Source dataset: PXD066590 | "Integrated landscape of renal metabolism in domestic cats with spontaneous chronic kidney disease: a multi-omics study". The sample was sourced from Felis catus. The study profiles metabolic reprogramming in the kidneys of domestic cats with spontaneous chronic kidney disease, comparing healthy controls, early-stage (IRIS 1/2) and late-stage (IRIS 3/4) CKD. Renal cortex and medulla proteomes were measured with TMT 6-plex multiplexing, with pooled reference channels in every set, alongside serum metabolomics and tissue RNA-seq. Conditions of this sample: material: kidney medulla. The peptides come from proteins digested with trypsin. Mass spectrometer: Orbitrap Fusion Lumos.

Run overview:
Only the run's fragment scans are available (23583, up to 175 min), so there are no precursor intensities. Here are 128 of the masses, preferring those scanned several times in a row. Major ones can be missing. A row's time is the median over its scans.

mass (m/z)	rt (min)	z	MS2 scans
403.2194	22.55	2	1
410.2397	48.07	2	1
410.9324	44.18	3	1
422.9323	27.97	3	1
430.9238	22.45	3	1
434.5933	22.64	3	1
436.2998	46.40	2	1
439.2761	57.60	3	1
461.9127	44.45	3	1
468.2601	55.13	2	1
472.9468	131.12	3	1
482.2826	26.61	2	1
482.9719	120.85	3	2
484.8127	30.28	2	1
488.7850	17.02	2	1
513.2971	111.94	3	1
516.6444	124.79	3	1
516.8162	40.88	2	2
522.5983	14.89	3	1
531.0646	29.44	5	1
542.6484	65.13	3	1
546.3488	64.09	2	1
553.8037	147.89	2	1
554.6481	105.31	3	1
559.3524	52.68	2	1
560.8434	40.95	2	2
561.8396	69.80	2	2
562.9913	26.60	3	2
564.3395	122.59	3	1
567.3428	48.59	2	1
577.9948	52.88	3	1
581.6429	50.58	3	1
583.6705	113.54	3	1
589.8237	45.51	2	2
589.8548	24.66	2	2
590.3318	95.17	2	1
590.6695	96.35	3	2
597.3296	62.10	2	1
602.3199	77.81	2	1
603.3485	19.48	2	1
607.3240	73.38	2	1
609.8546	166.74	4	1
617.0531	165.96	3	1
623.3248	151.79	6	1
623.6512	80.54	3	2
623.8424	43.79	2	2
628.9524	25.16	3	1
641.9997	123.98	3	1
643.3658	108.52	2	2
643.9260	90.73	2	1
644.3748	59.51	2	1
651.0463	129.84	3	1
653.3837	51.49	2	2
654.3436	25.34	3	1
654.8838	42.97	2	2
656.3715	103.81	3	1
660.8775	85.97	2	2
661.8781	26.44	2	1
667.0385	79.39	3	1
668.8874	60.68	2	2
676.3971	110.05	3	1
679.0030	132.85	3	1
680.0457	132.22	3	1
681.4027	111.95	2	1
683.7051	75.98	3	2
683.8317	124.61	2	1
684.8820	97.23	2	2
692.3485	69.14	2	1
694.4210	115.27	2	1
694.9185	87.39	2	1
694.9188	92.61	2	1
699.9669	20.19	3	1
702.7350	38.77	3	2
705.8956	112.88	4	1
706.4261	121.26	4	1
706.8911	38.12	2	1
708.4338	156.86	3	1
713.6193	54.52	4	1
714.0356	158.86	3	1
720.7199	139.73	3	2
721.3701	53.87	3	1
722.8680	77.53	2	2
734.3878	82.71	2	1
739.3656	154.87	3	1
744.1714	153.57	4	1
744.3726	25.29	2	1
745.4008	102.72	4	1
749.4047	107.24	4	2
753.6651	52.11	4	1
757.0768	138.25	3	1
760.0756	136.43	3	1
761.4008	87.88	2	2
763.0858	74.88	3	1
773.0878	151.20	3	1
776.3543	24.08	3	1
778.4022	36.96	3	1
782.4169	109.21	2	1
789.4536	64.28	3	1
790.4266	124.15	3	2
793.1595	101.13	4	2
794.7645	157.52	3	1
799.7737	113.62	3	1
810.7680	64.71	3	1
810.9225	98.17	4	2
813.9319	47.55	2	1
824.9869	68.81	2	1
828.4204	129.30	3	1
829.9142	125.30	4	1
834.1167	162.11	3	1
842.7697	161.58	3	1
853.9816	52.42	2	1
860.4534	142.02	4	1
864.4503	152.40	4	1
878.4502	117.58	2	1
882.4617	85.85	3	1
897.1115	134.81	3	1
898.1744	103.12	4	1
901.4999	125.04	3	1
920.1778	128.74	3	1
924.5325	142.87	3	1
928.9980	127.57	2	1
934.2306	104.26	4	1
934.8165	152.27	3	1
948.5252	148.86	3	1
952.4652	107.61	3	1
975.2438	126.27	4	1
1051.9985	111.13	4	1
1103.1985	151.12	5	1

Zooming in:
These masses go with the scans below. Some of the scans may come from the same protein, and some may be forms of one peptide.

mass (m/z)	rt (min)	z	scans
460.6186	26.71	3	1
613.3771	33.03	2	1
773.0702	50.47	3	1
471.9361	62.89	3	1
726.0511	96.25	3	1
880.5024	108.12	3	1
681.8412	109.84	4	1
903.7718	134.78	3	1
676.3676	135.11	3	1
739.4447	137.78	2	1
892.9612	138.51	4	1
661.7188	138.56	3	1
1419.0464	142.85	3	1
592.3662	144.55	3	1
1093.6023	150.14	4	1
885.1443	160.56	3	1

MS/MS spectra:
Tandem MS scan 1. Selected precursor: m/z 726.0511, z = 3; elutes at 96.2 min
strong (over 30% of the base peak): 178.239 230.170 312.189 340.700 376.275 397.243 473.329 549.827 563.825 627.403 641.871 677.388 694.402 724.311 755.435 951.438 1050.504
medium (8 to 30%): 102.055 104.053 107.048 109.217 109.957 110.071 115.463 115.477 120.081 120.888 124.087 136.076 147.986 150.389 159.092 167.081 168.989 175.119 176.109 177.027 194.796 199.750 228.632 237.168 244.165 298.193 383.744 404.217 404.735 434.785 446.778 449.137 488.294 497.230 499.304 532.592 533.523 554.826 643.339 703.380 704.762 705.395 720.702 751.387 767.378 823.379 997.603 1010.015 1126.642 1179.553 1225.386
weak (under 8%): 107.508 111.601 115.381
Putative IDs:
1. [TMT6plex]-RQLLQEEVGAVGMETMR	0.99
Assigned peaks:
102.055	immonium E
104.053	immonium M
175.119	y1
230.170	tag ion
434.785	b5²⁺
499.304	b6²⁺
554.826	b7-H2O²⁺
563.825	b7²⁺
641.871	b9²⁺
677.388	b10²⁺
724.311	y6
755.435	b12²⁺
823.379	y7
951.438	y9
997.603	b6
1050.504	y10
1126.642	b7
1179.553	y11

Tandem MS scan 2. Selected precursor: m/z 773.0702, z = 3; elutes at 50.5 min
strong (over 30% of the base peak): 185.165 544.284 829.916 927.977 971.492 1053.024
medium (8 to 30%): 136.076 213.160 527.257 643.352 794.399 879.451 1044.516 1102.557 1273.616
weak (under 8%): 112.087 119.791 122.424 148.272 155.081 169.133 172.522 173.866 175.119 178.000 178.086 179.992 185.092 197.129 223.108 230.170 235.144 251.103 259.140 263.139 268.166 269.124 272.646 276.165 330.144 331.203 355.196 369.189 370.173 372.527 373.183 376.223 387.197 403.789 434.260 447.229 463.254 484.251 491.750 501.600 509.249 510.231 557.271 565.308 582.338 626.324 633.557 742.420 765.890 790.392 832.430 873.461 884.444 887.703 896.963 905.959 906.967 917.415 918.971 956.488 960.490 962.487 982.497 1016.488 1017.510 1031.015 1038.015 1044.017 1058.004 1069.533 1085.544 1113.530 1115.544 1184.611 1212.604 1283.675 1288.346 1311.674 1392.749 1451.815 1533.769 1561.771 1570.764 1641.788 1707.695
Putative IDs:
1. IVYSPVAGTRPSESMVVPGNTR	0.99
Assigned peaks:
112.087	immonium R-NH3
136.076	immonium Y
155.081	int. PG
169.133	int. PV-CO
175.119	y1
185.092	int. SP
185.165	a2
197.129	int. PV
213.160	b2
223.108	int. YS-CO
235.144	int. VY-CO
251.103	int. YS
259.140	y2-NH3
263.139	int. VY
268.166	int. PVA
269.124	int. PGN
272.646	y5²⁺
276.165	y2
355.196	int. SPVA
370.173	int. PGNT
373.183	y3-NH3
376.223	b3
447.229	y4
463.254	b4
527.257	y5-NH3
544.284	y5
582.338	int. PVAGTR
626.324	y6-NH3
643.352	y6
742.420	y7
765.890	y14²⁺
794.399	y15²⁺
829.916	y16²⁺
873.461	y8
879.451	y17²⁺
918.971	y18-H2O²⁺
927.977	y18²⁺
960.490	y9
962.487	y19-H2O²⁺
971.492	y19²⁺
1044.017	y20-H2O²⁺
1044.516	y20-NH3²⁺
1053.024	y20²⁺
1102.557	y21²⁺
1273.616	y12
1570.764	y15-NH3
1641.788	y16-NH3

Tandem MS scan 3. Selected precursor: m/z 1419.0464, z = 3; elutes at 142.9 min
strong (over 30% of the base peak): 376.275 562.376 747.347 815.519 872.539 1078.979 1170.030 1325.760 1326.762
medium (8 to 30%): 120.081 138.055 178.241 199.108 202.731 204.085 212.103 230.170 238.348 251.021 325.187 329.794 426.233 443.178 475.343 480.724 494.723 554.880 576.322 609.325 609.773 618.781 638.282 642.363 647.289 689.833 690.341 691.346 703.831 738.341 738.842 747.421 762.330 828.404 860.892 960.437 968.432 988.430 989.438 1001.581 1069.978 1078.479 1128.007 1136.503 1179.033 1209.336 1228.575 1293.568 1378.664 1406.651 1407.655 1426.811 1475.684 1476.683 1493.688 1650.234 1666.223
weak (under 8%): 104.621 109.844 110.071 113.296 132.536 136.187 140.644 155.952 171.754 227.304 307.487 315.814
Putative IDs:
1. [TMT6plex]-GSETSHC[Carbamidomethyl]FTGLSPETDYGVTVFVQTPNLEGPGVSVK[TMT6plex]	0.99
Assigned peaks:
110.071	immonium H
120.081	immonium F
199.108	int. TP
212.103	int. PN
230.170	tag ion
325.187	int. PNL
376.275	y1
426.233	int. VQTP
443.178	int. PETD
475.343	y2
494.723	b7²⁺
562.376	y3
609.773	b9-H2O²⁺
618.781	b9²⁺
638.282	b10-H2O²⁺
647.289	b10²⁺
691.346	b5
703.831	b11²⁺
738.341	b12-H2O²⁺
738.842	b12-H2O²⁺ isotope
747.347	b12²⁺
815.519	y6
828.404	b6
872.539	y7
960.437	a7
968.432	b16²⁺
988.430	b7
989.438	b7 isotope
1001.581	y8
1078.479	b18²⁺
1078.979	b18²⁺ isotope
1128.007	b19²⁺
1293.568	b10
1325.760	y11
1326.762	y11 isotope
1378.664	a11
1406.651	b11
1407.655	b11 isotope
1426.811	y12
1475.684	b12-H2O
1476.683	b12-H2O isotope
1493.688	b12

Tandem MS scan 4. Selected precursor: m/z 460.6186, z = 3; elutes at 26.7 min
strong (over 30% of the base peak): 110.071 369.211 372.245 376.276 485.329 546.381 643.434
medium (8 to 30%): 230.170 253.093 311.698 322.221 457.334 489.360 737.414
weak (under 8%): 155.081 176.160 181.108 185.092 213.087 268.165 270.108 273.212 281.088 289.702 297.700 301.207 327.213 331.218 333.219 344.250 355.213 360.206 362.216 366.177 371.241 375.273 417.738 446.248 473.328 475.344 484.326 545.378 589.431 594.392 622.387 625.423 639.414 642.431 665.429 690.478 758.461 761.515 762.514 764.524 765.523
Putative IDs:
1. [TMT6plex]-AAIHDPGLK[TMT6plex]	0.99
Assigned peaks:
110.071	immonium H
155.081	int. PG
185.092	int. DP-CO
213.087	int. DP
230.170	tag ion
253.093	int. HD
268.165	int. PGL
270.108	int. DPG
273.212	a1
301.207	b1
311.698	b4²⁺
322.221	y4²⁺
344.250	a2
360.206	b5-H2O²⁺
366.177	int. IHD
369.211	b5²⁺
372.245	b2
376.276	y1
417.738	b6²⁺
446.248	b7²⁺
457.334	a3
485.329	b3
489.360	y2
546.381	y3
594.392	a4
622.387	b4
625.423	y4-H2O
643.434	y4
737.414	b5
758.461	y5

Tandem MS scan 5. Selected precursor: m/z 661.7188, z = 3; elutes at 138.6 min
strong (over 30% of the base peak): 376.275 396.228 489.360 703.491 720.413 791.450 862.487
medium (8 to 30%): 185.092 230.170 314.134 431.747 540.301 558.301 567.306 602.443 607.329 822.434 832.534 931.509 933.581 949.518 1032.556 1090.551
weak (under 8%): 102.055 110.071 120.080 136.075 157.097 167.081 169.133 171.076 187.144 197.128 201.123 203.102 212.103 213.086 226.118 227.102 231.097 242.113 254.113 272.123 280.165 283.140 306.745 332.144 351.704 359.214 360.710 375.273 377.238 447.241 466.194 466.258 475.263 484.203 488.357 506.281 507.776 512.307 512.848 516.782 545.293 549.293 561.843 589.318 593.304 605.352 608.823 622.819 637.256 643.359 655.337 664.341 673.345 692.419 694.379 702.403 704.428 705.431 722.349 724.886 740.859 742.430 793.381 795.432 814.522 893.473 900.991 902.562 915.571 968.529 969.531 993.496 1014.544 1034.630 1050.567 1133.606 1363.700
Putative IDs:
1. [TMT6plex]-EFTLAASTTETLLK[TMT6plex]	0.99
Assigned peaks:
102.055	immonium E
120.080	immonium F
185.092	int. TT-H2O
203.102	int. TT
213.086	int. TE-H2O
230.170	tag ion
231.097	int. TE
314.134	int. TTE-H2O
332.144	int. TTE
359.214	b1
376.275	y1
489.360	y2
506.281	b2
589.318	b3-H2O
602.443	y3
607.329	b3
692.419	a4
702.403	b4-H2O
703.491	y4
720.413	b4
791.450	b5
814.522	y5-H2O
832.534	y5
862.487	b6
915.571	y6-H2O
931.509	b7-H2O
933.581	y6
949.518	b7
1032.556	b8-H2O
1034.630	y7
1050.567	b8
1133.606	b9-H2O
1363.700	b11-H2O

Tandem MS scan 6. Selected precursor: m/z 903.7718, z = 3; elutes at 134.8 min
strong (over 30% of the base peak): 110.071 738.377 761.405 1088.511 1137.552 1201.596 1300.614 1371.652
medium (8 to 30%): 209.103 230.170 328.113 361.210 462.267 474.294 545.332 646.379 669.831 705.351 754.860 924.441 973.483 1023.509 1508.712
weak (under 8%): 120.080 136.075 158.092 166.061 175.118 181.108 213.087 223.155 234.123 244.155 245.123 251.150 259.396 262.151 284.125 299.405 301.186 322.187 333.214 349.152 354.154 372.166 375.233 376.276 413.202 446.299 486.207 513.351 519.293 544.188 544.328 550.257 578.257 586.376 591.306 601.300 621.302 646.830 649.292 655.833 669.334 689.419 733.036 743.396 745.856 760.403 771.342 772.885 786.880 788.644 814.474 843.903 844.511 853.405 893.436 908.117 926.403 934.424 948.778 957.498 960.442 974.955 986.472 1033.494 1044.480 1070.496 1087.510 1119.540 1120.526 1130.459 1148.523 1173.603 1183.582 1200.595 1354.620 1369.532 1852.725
Putative IDs:
1. [TMT6plex]-MIATDPDDIHAYNVADFESLSR	0.99
Assigned peaks:
110.071	immonium H
120.080	immonium F
136.075	immonium Y
158.092	y1-NH3
175.118	y1
181.108	int. HA-CO
209.103	int. HA
213.087	int. DP
223.155	int. IH-CO
230.170	tag ion
245.123	y2-NH3
251.150	int. IH
262.151	y2
322.187	int. IHA
328.113	int. DPD
333.214	a1
349.152	int. AYN
361.210	b1
372.166	int. HAY
375.233	y3
446.299	a2
462.267	y4
474.294	b2
486.207	int. HAYN
545.332	b3
578.257	int. PDDIH
591.306	y5
646.379	b4
649.292	int. PDDIHA
669.831	b10²⁺
705.351	b11²⁺
738.377	y6
743.396	b5-H2O
745.856	y13-H2O²⁺
754.860	y13²⁺
761.405	b5
786.880	b12²⁺
843.903	b13²⁺
853.405	y7
893.436	b14²⁺
924.441	y8
973.483	b7
974.955	y17²⁺
986.472	b16²⁺
1023.509	y9
1070.496	b8-H2O
1088.511	b8
1119.540	y10-H2O
1120.526	y10-NH3
1137.552	y10
1173.603	a9
1183.582	b9-H2O
1201.596	b9
1300.614	y11
1354.620	y12-NH3
1371.652	y12
1508.712	y13

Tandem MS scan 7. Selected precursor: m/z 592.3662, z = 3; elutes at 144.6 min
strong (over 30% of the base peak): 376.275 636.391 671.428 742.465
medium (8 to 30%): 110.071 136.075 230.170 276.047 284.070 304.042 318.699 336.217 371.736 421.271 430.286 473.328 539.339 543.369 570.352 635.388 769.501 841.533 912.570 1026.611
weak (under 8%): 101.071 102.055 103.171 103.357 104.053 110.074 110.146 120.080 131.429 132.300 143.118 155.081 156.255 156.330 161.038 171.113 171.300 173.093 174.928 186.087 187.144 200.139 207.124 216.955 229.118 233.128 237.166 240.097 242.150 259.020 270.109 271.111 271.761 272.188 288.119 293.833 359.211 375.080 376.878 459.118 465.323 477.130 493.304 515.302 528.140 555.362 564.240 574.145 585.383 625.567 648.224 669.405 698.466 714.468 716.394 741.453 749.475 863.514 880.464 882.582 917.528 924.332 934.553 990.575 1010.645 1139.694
Putative IDs:
1. [TMT6plex]-SLLQAVANLPYK[TMT6plex]	0.99
Assigned peaks:
101.071	immonium Q
136.075	immonium Y
143.118	int. AV-CO
171.113	int. AV
186.087	int. AN
230.170	tag ion
242.150	int. LQ
318.699	y3²⁺
376.275	y1
430.286	b2
539.339	y2
543.369	b3
636.391	y3
671.428	b4
714.468	a5
742.465	b5
749.475	y4
841.533	b6
863.514	y5
912.570	b7
917.528	y6-NH3
934.553	y6
1026.611	b8
1139.694	b9

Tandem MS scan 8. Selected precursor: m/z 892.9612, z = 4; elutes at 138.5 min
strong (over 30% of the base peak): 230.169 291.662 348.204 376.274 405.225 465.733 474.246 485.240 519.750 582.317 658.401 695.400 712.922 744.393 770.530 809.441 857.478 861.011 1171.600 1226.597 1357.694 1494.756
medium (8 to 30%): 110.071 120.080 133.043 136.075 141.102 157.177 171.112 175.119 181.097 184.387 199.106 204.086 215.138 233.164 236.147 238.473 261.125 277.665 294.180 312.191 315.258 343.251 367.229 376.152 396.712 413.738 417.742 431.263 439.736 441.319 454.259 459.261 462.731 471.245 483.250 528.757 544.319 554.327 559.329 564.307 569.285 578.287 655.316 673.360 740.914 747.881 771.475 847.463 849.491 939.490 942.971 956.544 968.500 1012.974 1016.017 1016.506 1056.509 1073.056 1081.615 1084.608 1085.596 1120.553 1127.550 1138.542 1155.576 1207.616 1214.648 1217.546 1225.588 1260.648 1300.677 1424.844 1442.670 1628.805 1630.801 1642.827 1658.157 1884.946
Putative IDs:
1. [TMT6plex]-HSQLNC[Carbamidomethyl]SVAPTLFLEFHGSEQVLAEQLQR selected as M+1	0.99
Assigned peaks:
110.071	immonium H
120.080	immonium F
133.043	immonium C(cam)
171.112	int. VA
175.119	y1
181.097	int. PT-H2O
199.106	int. PT
215.138	int. TL
230.169	tag ion
291.662	b3²⁺
294.180	int. PTL-H2O
312.191	int. PTL
348.204	b4²⁺
367.229	b1
396.712	b5-NH3²⁺
405.225	b5²⁺
454.259	b2
459.261	int. PTLF
485.240	b6²⁺
519.750	b7-H2O²⁺
528.757	b7²⁺
544.319	y4
554.327	a3
564.307	b3-H2O
569.285	b8-H2O²⁺
578.287	b8²⁺
582.317	b3
673.360	y5
695.400	b4
744.393	y6
747.881	y13²⁺
809.441	b5
857.478	y7
956.544	y8
1016.017	y17²⁺
1056.509	b7
1084.608	y9
1138.542	b8-NH3
1155.576	b8
1171.600	y20²⁺
1226.597	b9
1300.677	y11
1357.694	y12
1494.756	y13

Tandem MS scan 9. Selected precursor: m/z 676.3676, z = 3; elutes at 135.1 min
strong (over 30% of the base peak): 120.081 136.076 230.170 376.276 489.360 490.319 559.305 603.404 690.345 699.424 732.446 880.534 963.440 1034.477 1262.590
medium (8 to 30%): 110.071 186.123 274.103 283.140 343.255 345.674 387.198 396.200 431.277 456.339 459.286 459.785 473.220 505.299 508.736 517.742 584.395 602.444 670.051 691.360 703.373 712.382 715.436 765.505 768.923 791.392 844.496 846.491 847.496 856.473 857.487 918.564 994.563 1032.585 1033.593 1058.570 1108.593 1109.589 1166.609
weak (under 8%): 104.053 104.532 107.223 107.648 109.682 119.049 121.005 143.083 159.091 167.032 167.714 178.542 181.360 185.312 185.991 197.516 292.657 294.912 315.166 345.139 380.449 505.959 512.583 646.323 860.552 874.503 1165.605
Putative IDs:
1. [TMT6plex]-GGNTMTGDAIDYLIK[TMT6plex]	0.99
Assigned peaks:
104.053	immonium M
136.076	immonium Y
230.170	tag ion
274.103	int. TGD
345.139	int. TGDA
376.276	y1
489.360	y2
559.305	b4
602.444	y3
690.345	b5
765.505	y4
791.392	b6
880.534	y5
963.440	b8
1034.477	b9
1262.590	b11

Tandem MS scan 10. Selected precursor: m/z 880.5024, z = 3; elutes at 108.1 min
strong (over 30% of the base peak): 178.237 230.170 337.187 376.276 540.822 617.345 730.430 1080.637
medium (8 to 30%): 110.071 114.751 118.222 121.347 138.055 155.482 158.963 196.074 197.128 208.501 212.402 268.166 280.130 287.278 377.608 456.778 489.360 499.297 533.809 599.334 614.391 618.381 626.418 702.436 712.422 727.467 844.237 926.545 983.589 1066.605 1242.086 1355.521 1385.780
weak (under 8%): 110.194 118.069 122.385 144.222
Putative IDs:
1. [TMT6plex]-AAGSTIPVASVATGFPAGQTHLK[TMT6plex]	0.99
Assigned peaks:
110.071	immonium H
197.128	int. PV
230.170	tag ion
268.166	int. PVA
376.276	y1
456.778	y6²⁺
489.360	y2
540.822	y8²⁺
599.334	b5-H2O
617.345	b5
626.418	y3
702.436	a6
712.422	b6-H2O
727.467	y4
730.430	b6
926.545	b8
983.589	y7
1066.605	b10-H2O
1080.637	y8
1385.780	y11

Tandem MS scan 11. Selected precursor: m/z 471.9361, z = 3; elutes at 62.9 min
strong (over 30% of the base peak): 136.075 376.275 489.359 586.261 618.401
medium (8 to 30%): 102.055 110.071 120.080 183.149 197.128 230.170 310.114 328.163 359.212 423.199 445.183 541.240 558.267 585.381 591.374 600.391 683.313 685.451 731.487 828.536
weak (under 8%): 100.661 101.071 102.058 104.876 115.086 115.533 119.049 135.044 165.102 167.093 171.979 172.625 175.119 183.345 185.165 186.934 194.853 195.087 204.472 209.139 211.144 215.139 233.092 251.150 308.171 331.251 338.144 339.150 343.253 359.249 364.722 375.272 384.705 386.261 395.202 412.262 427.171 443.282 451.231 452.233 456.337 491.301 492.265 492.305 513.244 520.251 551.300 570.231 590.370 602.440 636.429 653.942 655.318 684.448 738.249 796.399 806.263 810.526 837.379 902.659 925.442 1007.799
Putative IDs:
1. YDGHLPIEIK[TMT6plex]	0.99
Assigned peaks:
102.055	immonium E
110.071	immonium H
136.075	immonium Y
167.093	int. GH-CO
183.149	int. LP-CO
195.087	int. GH
211.144	int. LP
230.170	tag ion
251.150	int. HL
308.171	int. GHL
310.114	int. DGH
359.249	y1-NH3
376.275	y1
423.199	int. DGHL
489.359	y2
558.267	a5
586.261	b5
600.391	y3-H2O
618.401	y3
655.318	a6
683.313	b6
731.487	y4
796.399	b7
810.526	y5-H2O
828.536	y5
925.442	b8

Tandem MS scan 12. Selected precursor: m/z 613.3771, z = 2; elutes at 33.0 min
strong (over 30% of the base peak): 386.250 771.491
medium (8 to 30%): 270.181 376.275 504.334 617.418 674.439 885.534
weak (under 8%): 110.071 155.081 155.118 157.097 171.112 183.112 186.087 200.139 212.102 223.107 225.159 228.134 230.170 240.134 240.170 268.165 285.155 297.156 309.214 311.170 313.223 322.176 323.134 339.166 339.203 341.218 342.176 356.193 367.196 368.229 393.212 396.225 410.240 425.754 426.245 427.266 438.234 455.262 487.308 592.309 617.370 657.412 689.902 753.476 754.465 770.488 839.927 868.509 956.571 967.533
Putative IDs:
1. IGVANPGLQK[TMT6plex]	0.99
Assigned peaks:
155.081	int. PG
157.097	int. GV
171.112	b2
186.087	int. AN
212.102	int. NP
228.134	int. GVA
230.170	tag ion
268.165	int. PGL
270.181	b3
285.155	int. VAN
313.223	a4
341.218	b4
342.176	int. GVAN
376.275	y1
386.250	y5²⁺
396.225	int. PGLQ
427.266	a5
438.234	b5-NH3
455.262	b5
487.308	y2-NH3
504.334	y2
592.309	b7-NH3
617.418	y3
657.412	y4-NH3
674.439	y4
754.465	y5-NH3
771.491	y5
868.509	y6-NH3
885.534	y6
956.571	y7

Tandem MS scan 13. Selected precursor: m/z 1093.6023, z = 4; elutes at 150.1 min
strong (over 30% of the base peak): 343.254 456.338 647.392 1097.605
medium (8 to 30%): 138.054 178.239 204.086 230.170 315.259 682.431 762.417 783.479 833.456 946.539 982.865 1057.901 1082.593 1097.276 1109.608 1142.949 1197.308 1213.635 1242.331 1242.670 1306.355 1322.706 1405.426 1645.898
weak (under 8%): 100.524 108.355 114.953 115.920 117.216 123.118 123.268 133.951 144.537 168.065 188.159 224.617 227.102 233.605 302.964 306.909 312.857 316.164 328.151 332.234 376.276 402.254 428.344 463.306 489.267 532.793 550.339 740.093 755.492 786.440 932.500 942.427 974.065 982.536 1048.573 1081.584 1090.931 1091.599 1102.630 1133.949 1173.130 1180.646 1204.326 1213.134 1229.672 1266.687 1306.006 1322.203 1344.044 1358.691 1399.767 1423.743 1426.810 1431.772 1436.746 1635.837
Putative IDs:
1. [TMT6plex]-LLPETPSDPFAIWQITDRDYK[TMT6plex]PQVGVIADPSSK[TMT6plex]	0.99
Assigned peaks:
227.102	int. PE
230.170	tag ion
315.259	a1
316.164	int. PFA
328.151	int. PET
343.254	b1
376.276	y1
428.344	a2
456.338	b2
463.306	y2
550.339	y3
647.392	y4
682.431	b4
740.093	y16³⁺
762.417	y5
783.479	b5
833.456	y6
946.539	y7
974.065	y14²⁺
982.536	b21³⁺
982.865	b21³⁺ isotope
1082.593	b8
1097.276	y25³⁺
1097.605	y25³⁺ isotope
1102.630	y9
1109.608	b25³⁺
1213.134	b19²⁺
1242.331	b29³⁺
1242.670	b29³⁺ isotope
1306.006	y31³⁺
1426.810	y12

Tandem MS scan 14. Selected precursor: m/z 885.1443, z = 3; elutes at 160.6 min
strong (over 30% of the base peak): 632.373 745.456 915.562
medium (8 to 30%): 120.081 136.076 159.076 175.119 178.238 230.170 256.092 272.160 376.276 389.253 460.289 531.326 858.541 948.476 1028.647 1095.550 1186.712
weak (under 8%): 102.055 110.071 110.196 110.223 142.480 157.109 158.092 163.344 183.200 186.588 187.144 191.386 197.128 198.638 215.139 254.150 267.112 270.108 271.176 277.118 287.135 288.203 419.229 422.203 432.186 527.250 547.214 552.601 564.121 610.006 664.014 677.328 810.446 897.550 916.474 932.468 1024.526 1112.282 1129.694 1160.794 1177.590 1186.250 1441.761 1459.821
Putative IDs:
1. SAAGYNLTGLFVGSEGTLGLITAATLR	0.99
Assigned peaks:
102.055	immonium E
120.081	immonium F
136.076	immonium Y
157.109	y1-H2O
158.092	y1-NH3
159.076	b2
175.119	y1
187.144	int. LT-CO
197.128	int. LT-H2O
215.139	int. LT
254.150	int. LTG-H2O
271.176	y2-NH3
272.160	int. LTG
287.135	b4
288.203	y2
389.253	y3
419.229	int. TGLF
432.186	b5-H2O
460.289	y4
531.326	y5
547.214	b6-NH3
632.373	y6
677.328	b7
745.456	y7
858.541	y8
897.550	y9-H2O
915.562	y9
948.476	b10
1028.647	y10
1095.550	b11
1129.694	y11
1177.590	b12-NH3
1186.712	y12
1459.821	y15

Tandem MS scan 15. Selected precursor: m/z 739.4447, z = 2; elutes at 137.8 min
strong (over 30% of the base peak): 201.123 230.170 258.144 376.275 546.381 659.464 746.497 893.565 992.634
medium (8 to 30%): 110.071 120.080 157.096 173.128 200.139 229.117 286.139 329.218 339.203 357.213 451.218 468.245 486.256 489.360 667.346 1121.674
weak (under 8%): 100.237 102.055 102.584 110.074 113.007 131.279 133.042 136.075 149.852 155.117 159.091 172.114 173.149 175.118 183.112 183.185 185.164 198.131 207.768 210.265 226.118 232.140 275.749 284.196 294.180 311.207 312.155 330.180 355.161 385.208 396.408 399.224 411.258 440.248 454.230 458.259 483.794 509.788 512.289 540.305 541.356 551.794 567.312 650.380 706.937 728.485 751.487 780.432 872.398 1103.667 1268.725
Putative IDs:
1. SIGVEVFSLGIK[TMT6plex]	0.99
Assigned peaks:
102.055	immonium E
120.080	immonium F
157.096	int. GV
173.128	a2
183.112	b2-H2O
201.123	b2
229.117	int. VE
230.170	tag ion
258.144	b3
284.196	int. LGI
286.139	int. GVE
329.218	a4
339.203	b4-H2O
357.213	b4
376.275	y1
385.208	int. GVEV
399.224	int. IGVE
458.259	a5
468.245	b5-H2O
486.256	b5
489.360	y2
546.381	y3
567.312	b6-H2O
659.464	y4
728.485	y5-H2O
746.497	y5
893.565	y6
992.634	y7
1103.667	y8-H2O
1121.674	y8

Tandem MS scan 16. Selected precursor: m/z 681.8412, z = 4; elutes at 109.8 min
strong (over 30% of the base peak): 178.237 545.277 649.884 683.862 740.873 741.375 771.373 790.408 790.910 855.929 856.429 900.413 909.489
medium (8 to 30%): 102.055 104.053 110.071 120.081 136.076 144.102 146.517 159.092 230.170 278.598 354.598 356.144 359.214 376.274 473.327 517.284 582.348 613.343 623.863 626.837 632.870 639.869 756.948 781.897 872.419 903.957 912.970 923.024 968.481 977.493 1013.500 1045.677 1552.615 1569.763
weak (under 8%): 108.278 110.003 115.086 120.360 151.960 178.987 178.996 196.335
Putative IDs:
1. [TMT6plex]-EGEPEELMVDNWRPAQPLNNR selected as M+1	0.90
Assigned peaks:
102.055	immonium E
104.053	immonium M
159.092	immonium W
230.170	tag ion
356.144	int. EPE
359.214	b1
517.284	a3
545.277	b3
613.343	y5
740.873	y12²⁺
741.375	y12²⁺ isotope
771.373	b5
781.897	y13-NH3²⁺
790.408	y13²⁺
790.910	y13²⁺ isotope
855.929	y14²⁺
856.429	y14²⁺ isotope
872.419	a6
900.413	b6
903.957	y15-NH3²⁺
909.489	y8
968.481	y16-NH3²⁺
1013.500	b7

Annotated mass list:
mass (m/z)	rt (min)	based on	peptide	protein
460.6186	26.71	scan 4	[TMT6plex]-AAIHDPGLK[TMT6plex]	CA2
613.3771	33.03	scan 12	IGVANPGLQK[TMT6plex]	CA2
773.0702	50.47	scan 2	IVYSPVAGTRPSESMVVPGNTR	COL12A1
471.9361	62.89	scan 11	YDGHLPIEIK[TMT6plex]	NAMPT
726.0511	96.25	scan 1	[TMT6plex]-RQLLQEEVGAVGMETMR	LDHD
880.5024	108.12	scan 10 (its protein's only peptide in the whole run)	[TMT6plex]-AAGSTIPVASVATGFPAGQTHLK[TMT6plex]	DERA (rests on one peptide)
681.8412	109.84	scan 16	[TMT6plex]-EGEPEELMVDNWRPAQPLNNR selected as M+1	CA2
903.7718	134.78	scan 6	[TMT6plex]-MIATDPDDIHAYNVADFESLSR	COL12A1
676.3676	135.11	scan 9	[TMT6plex]-GGNTMTGDAIDYLIK[TMT6plex]	COL12A1
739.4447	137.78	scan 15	SIGVEVFSLGIK[TMT6plex]	COL12A1
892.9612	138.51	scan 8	[TMT6plex]-HSQLNC[Carbamidomethyl]SVAPTLFLEFHGSEQVLAEQLQR selected as M+1	LDHD
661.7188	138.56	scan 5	[TMT6plex]-EFTLAASTTETLLK[TMT6plex]	COL12A1
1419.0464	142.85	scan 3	[TMT6plex]-GSETSHC[Carbamidomethyl]FTGLSPETDYGVTVFVQTPNLEGPGVSVK[TMT6plex]	COL12A1
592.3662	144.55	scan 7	[TMT6plex]-SLLQAVANLPYK[TMT6plex]	COL12A1
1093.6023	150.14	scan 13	[TMT6plex]-LLPETPSDPFAIWQITDRDYK[TMT6plex]PQVGVIADPSSK[TMT6plex]	COL12A1
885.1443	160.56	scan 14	SAAGYNLTGLFVGSEGTLGLITAATLR	LDHD

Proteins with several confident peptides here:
- Scans 1, 8 and 14: 3 peptides of D-lactate dehydrogenase (cytochrome) (LDHD, A0ABI7W2B1). These scans cover residues 348-374, 426-454 and 586-602 of its 620 residues.
- Scans 2, 3, 5, 6, 7, 9, 13 and 15: 8 peptides of Collagen type XII alpha 1 chain (COL12A1, A0ABI7XGY5). These scans cover residues 69-82, 214-228, 266-277, 1261-1272, 1345-1366, 1965-1986, 2251-2286 and 2584-2616 of its 3062 residues.
- Scans 4, 12 and 16: 3 peptides of Carbonic anhydrase (CA2, A0ABI7XXV4). These scans cover residues 37-45, 149-158 and 233-253 of its 260 residues.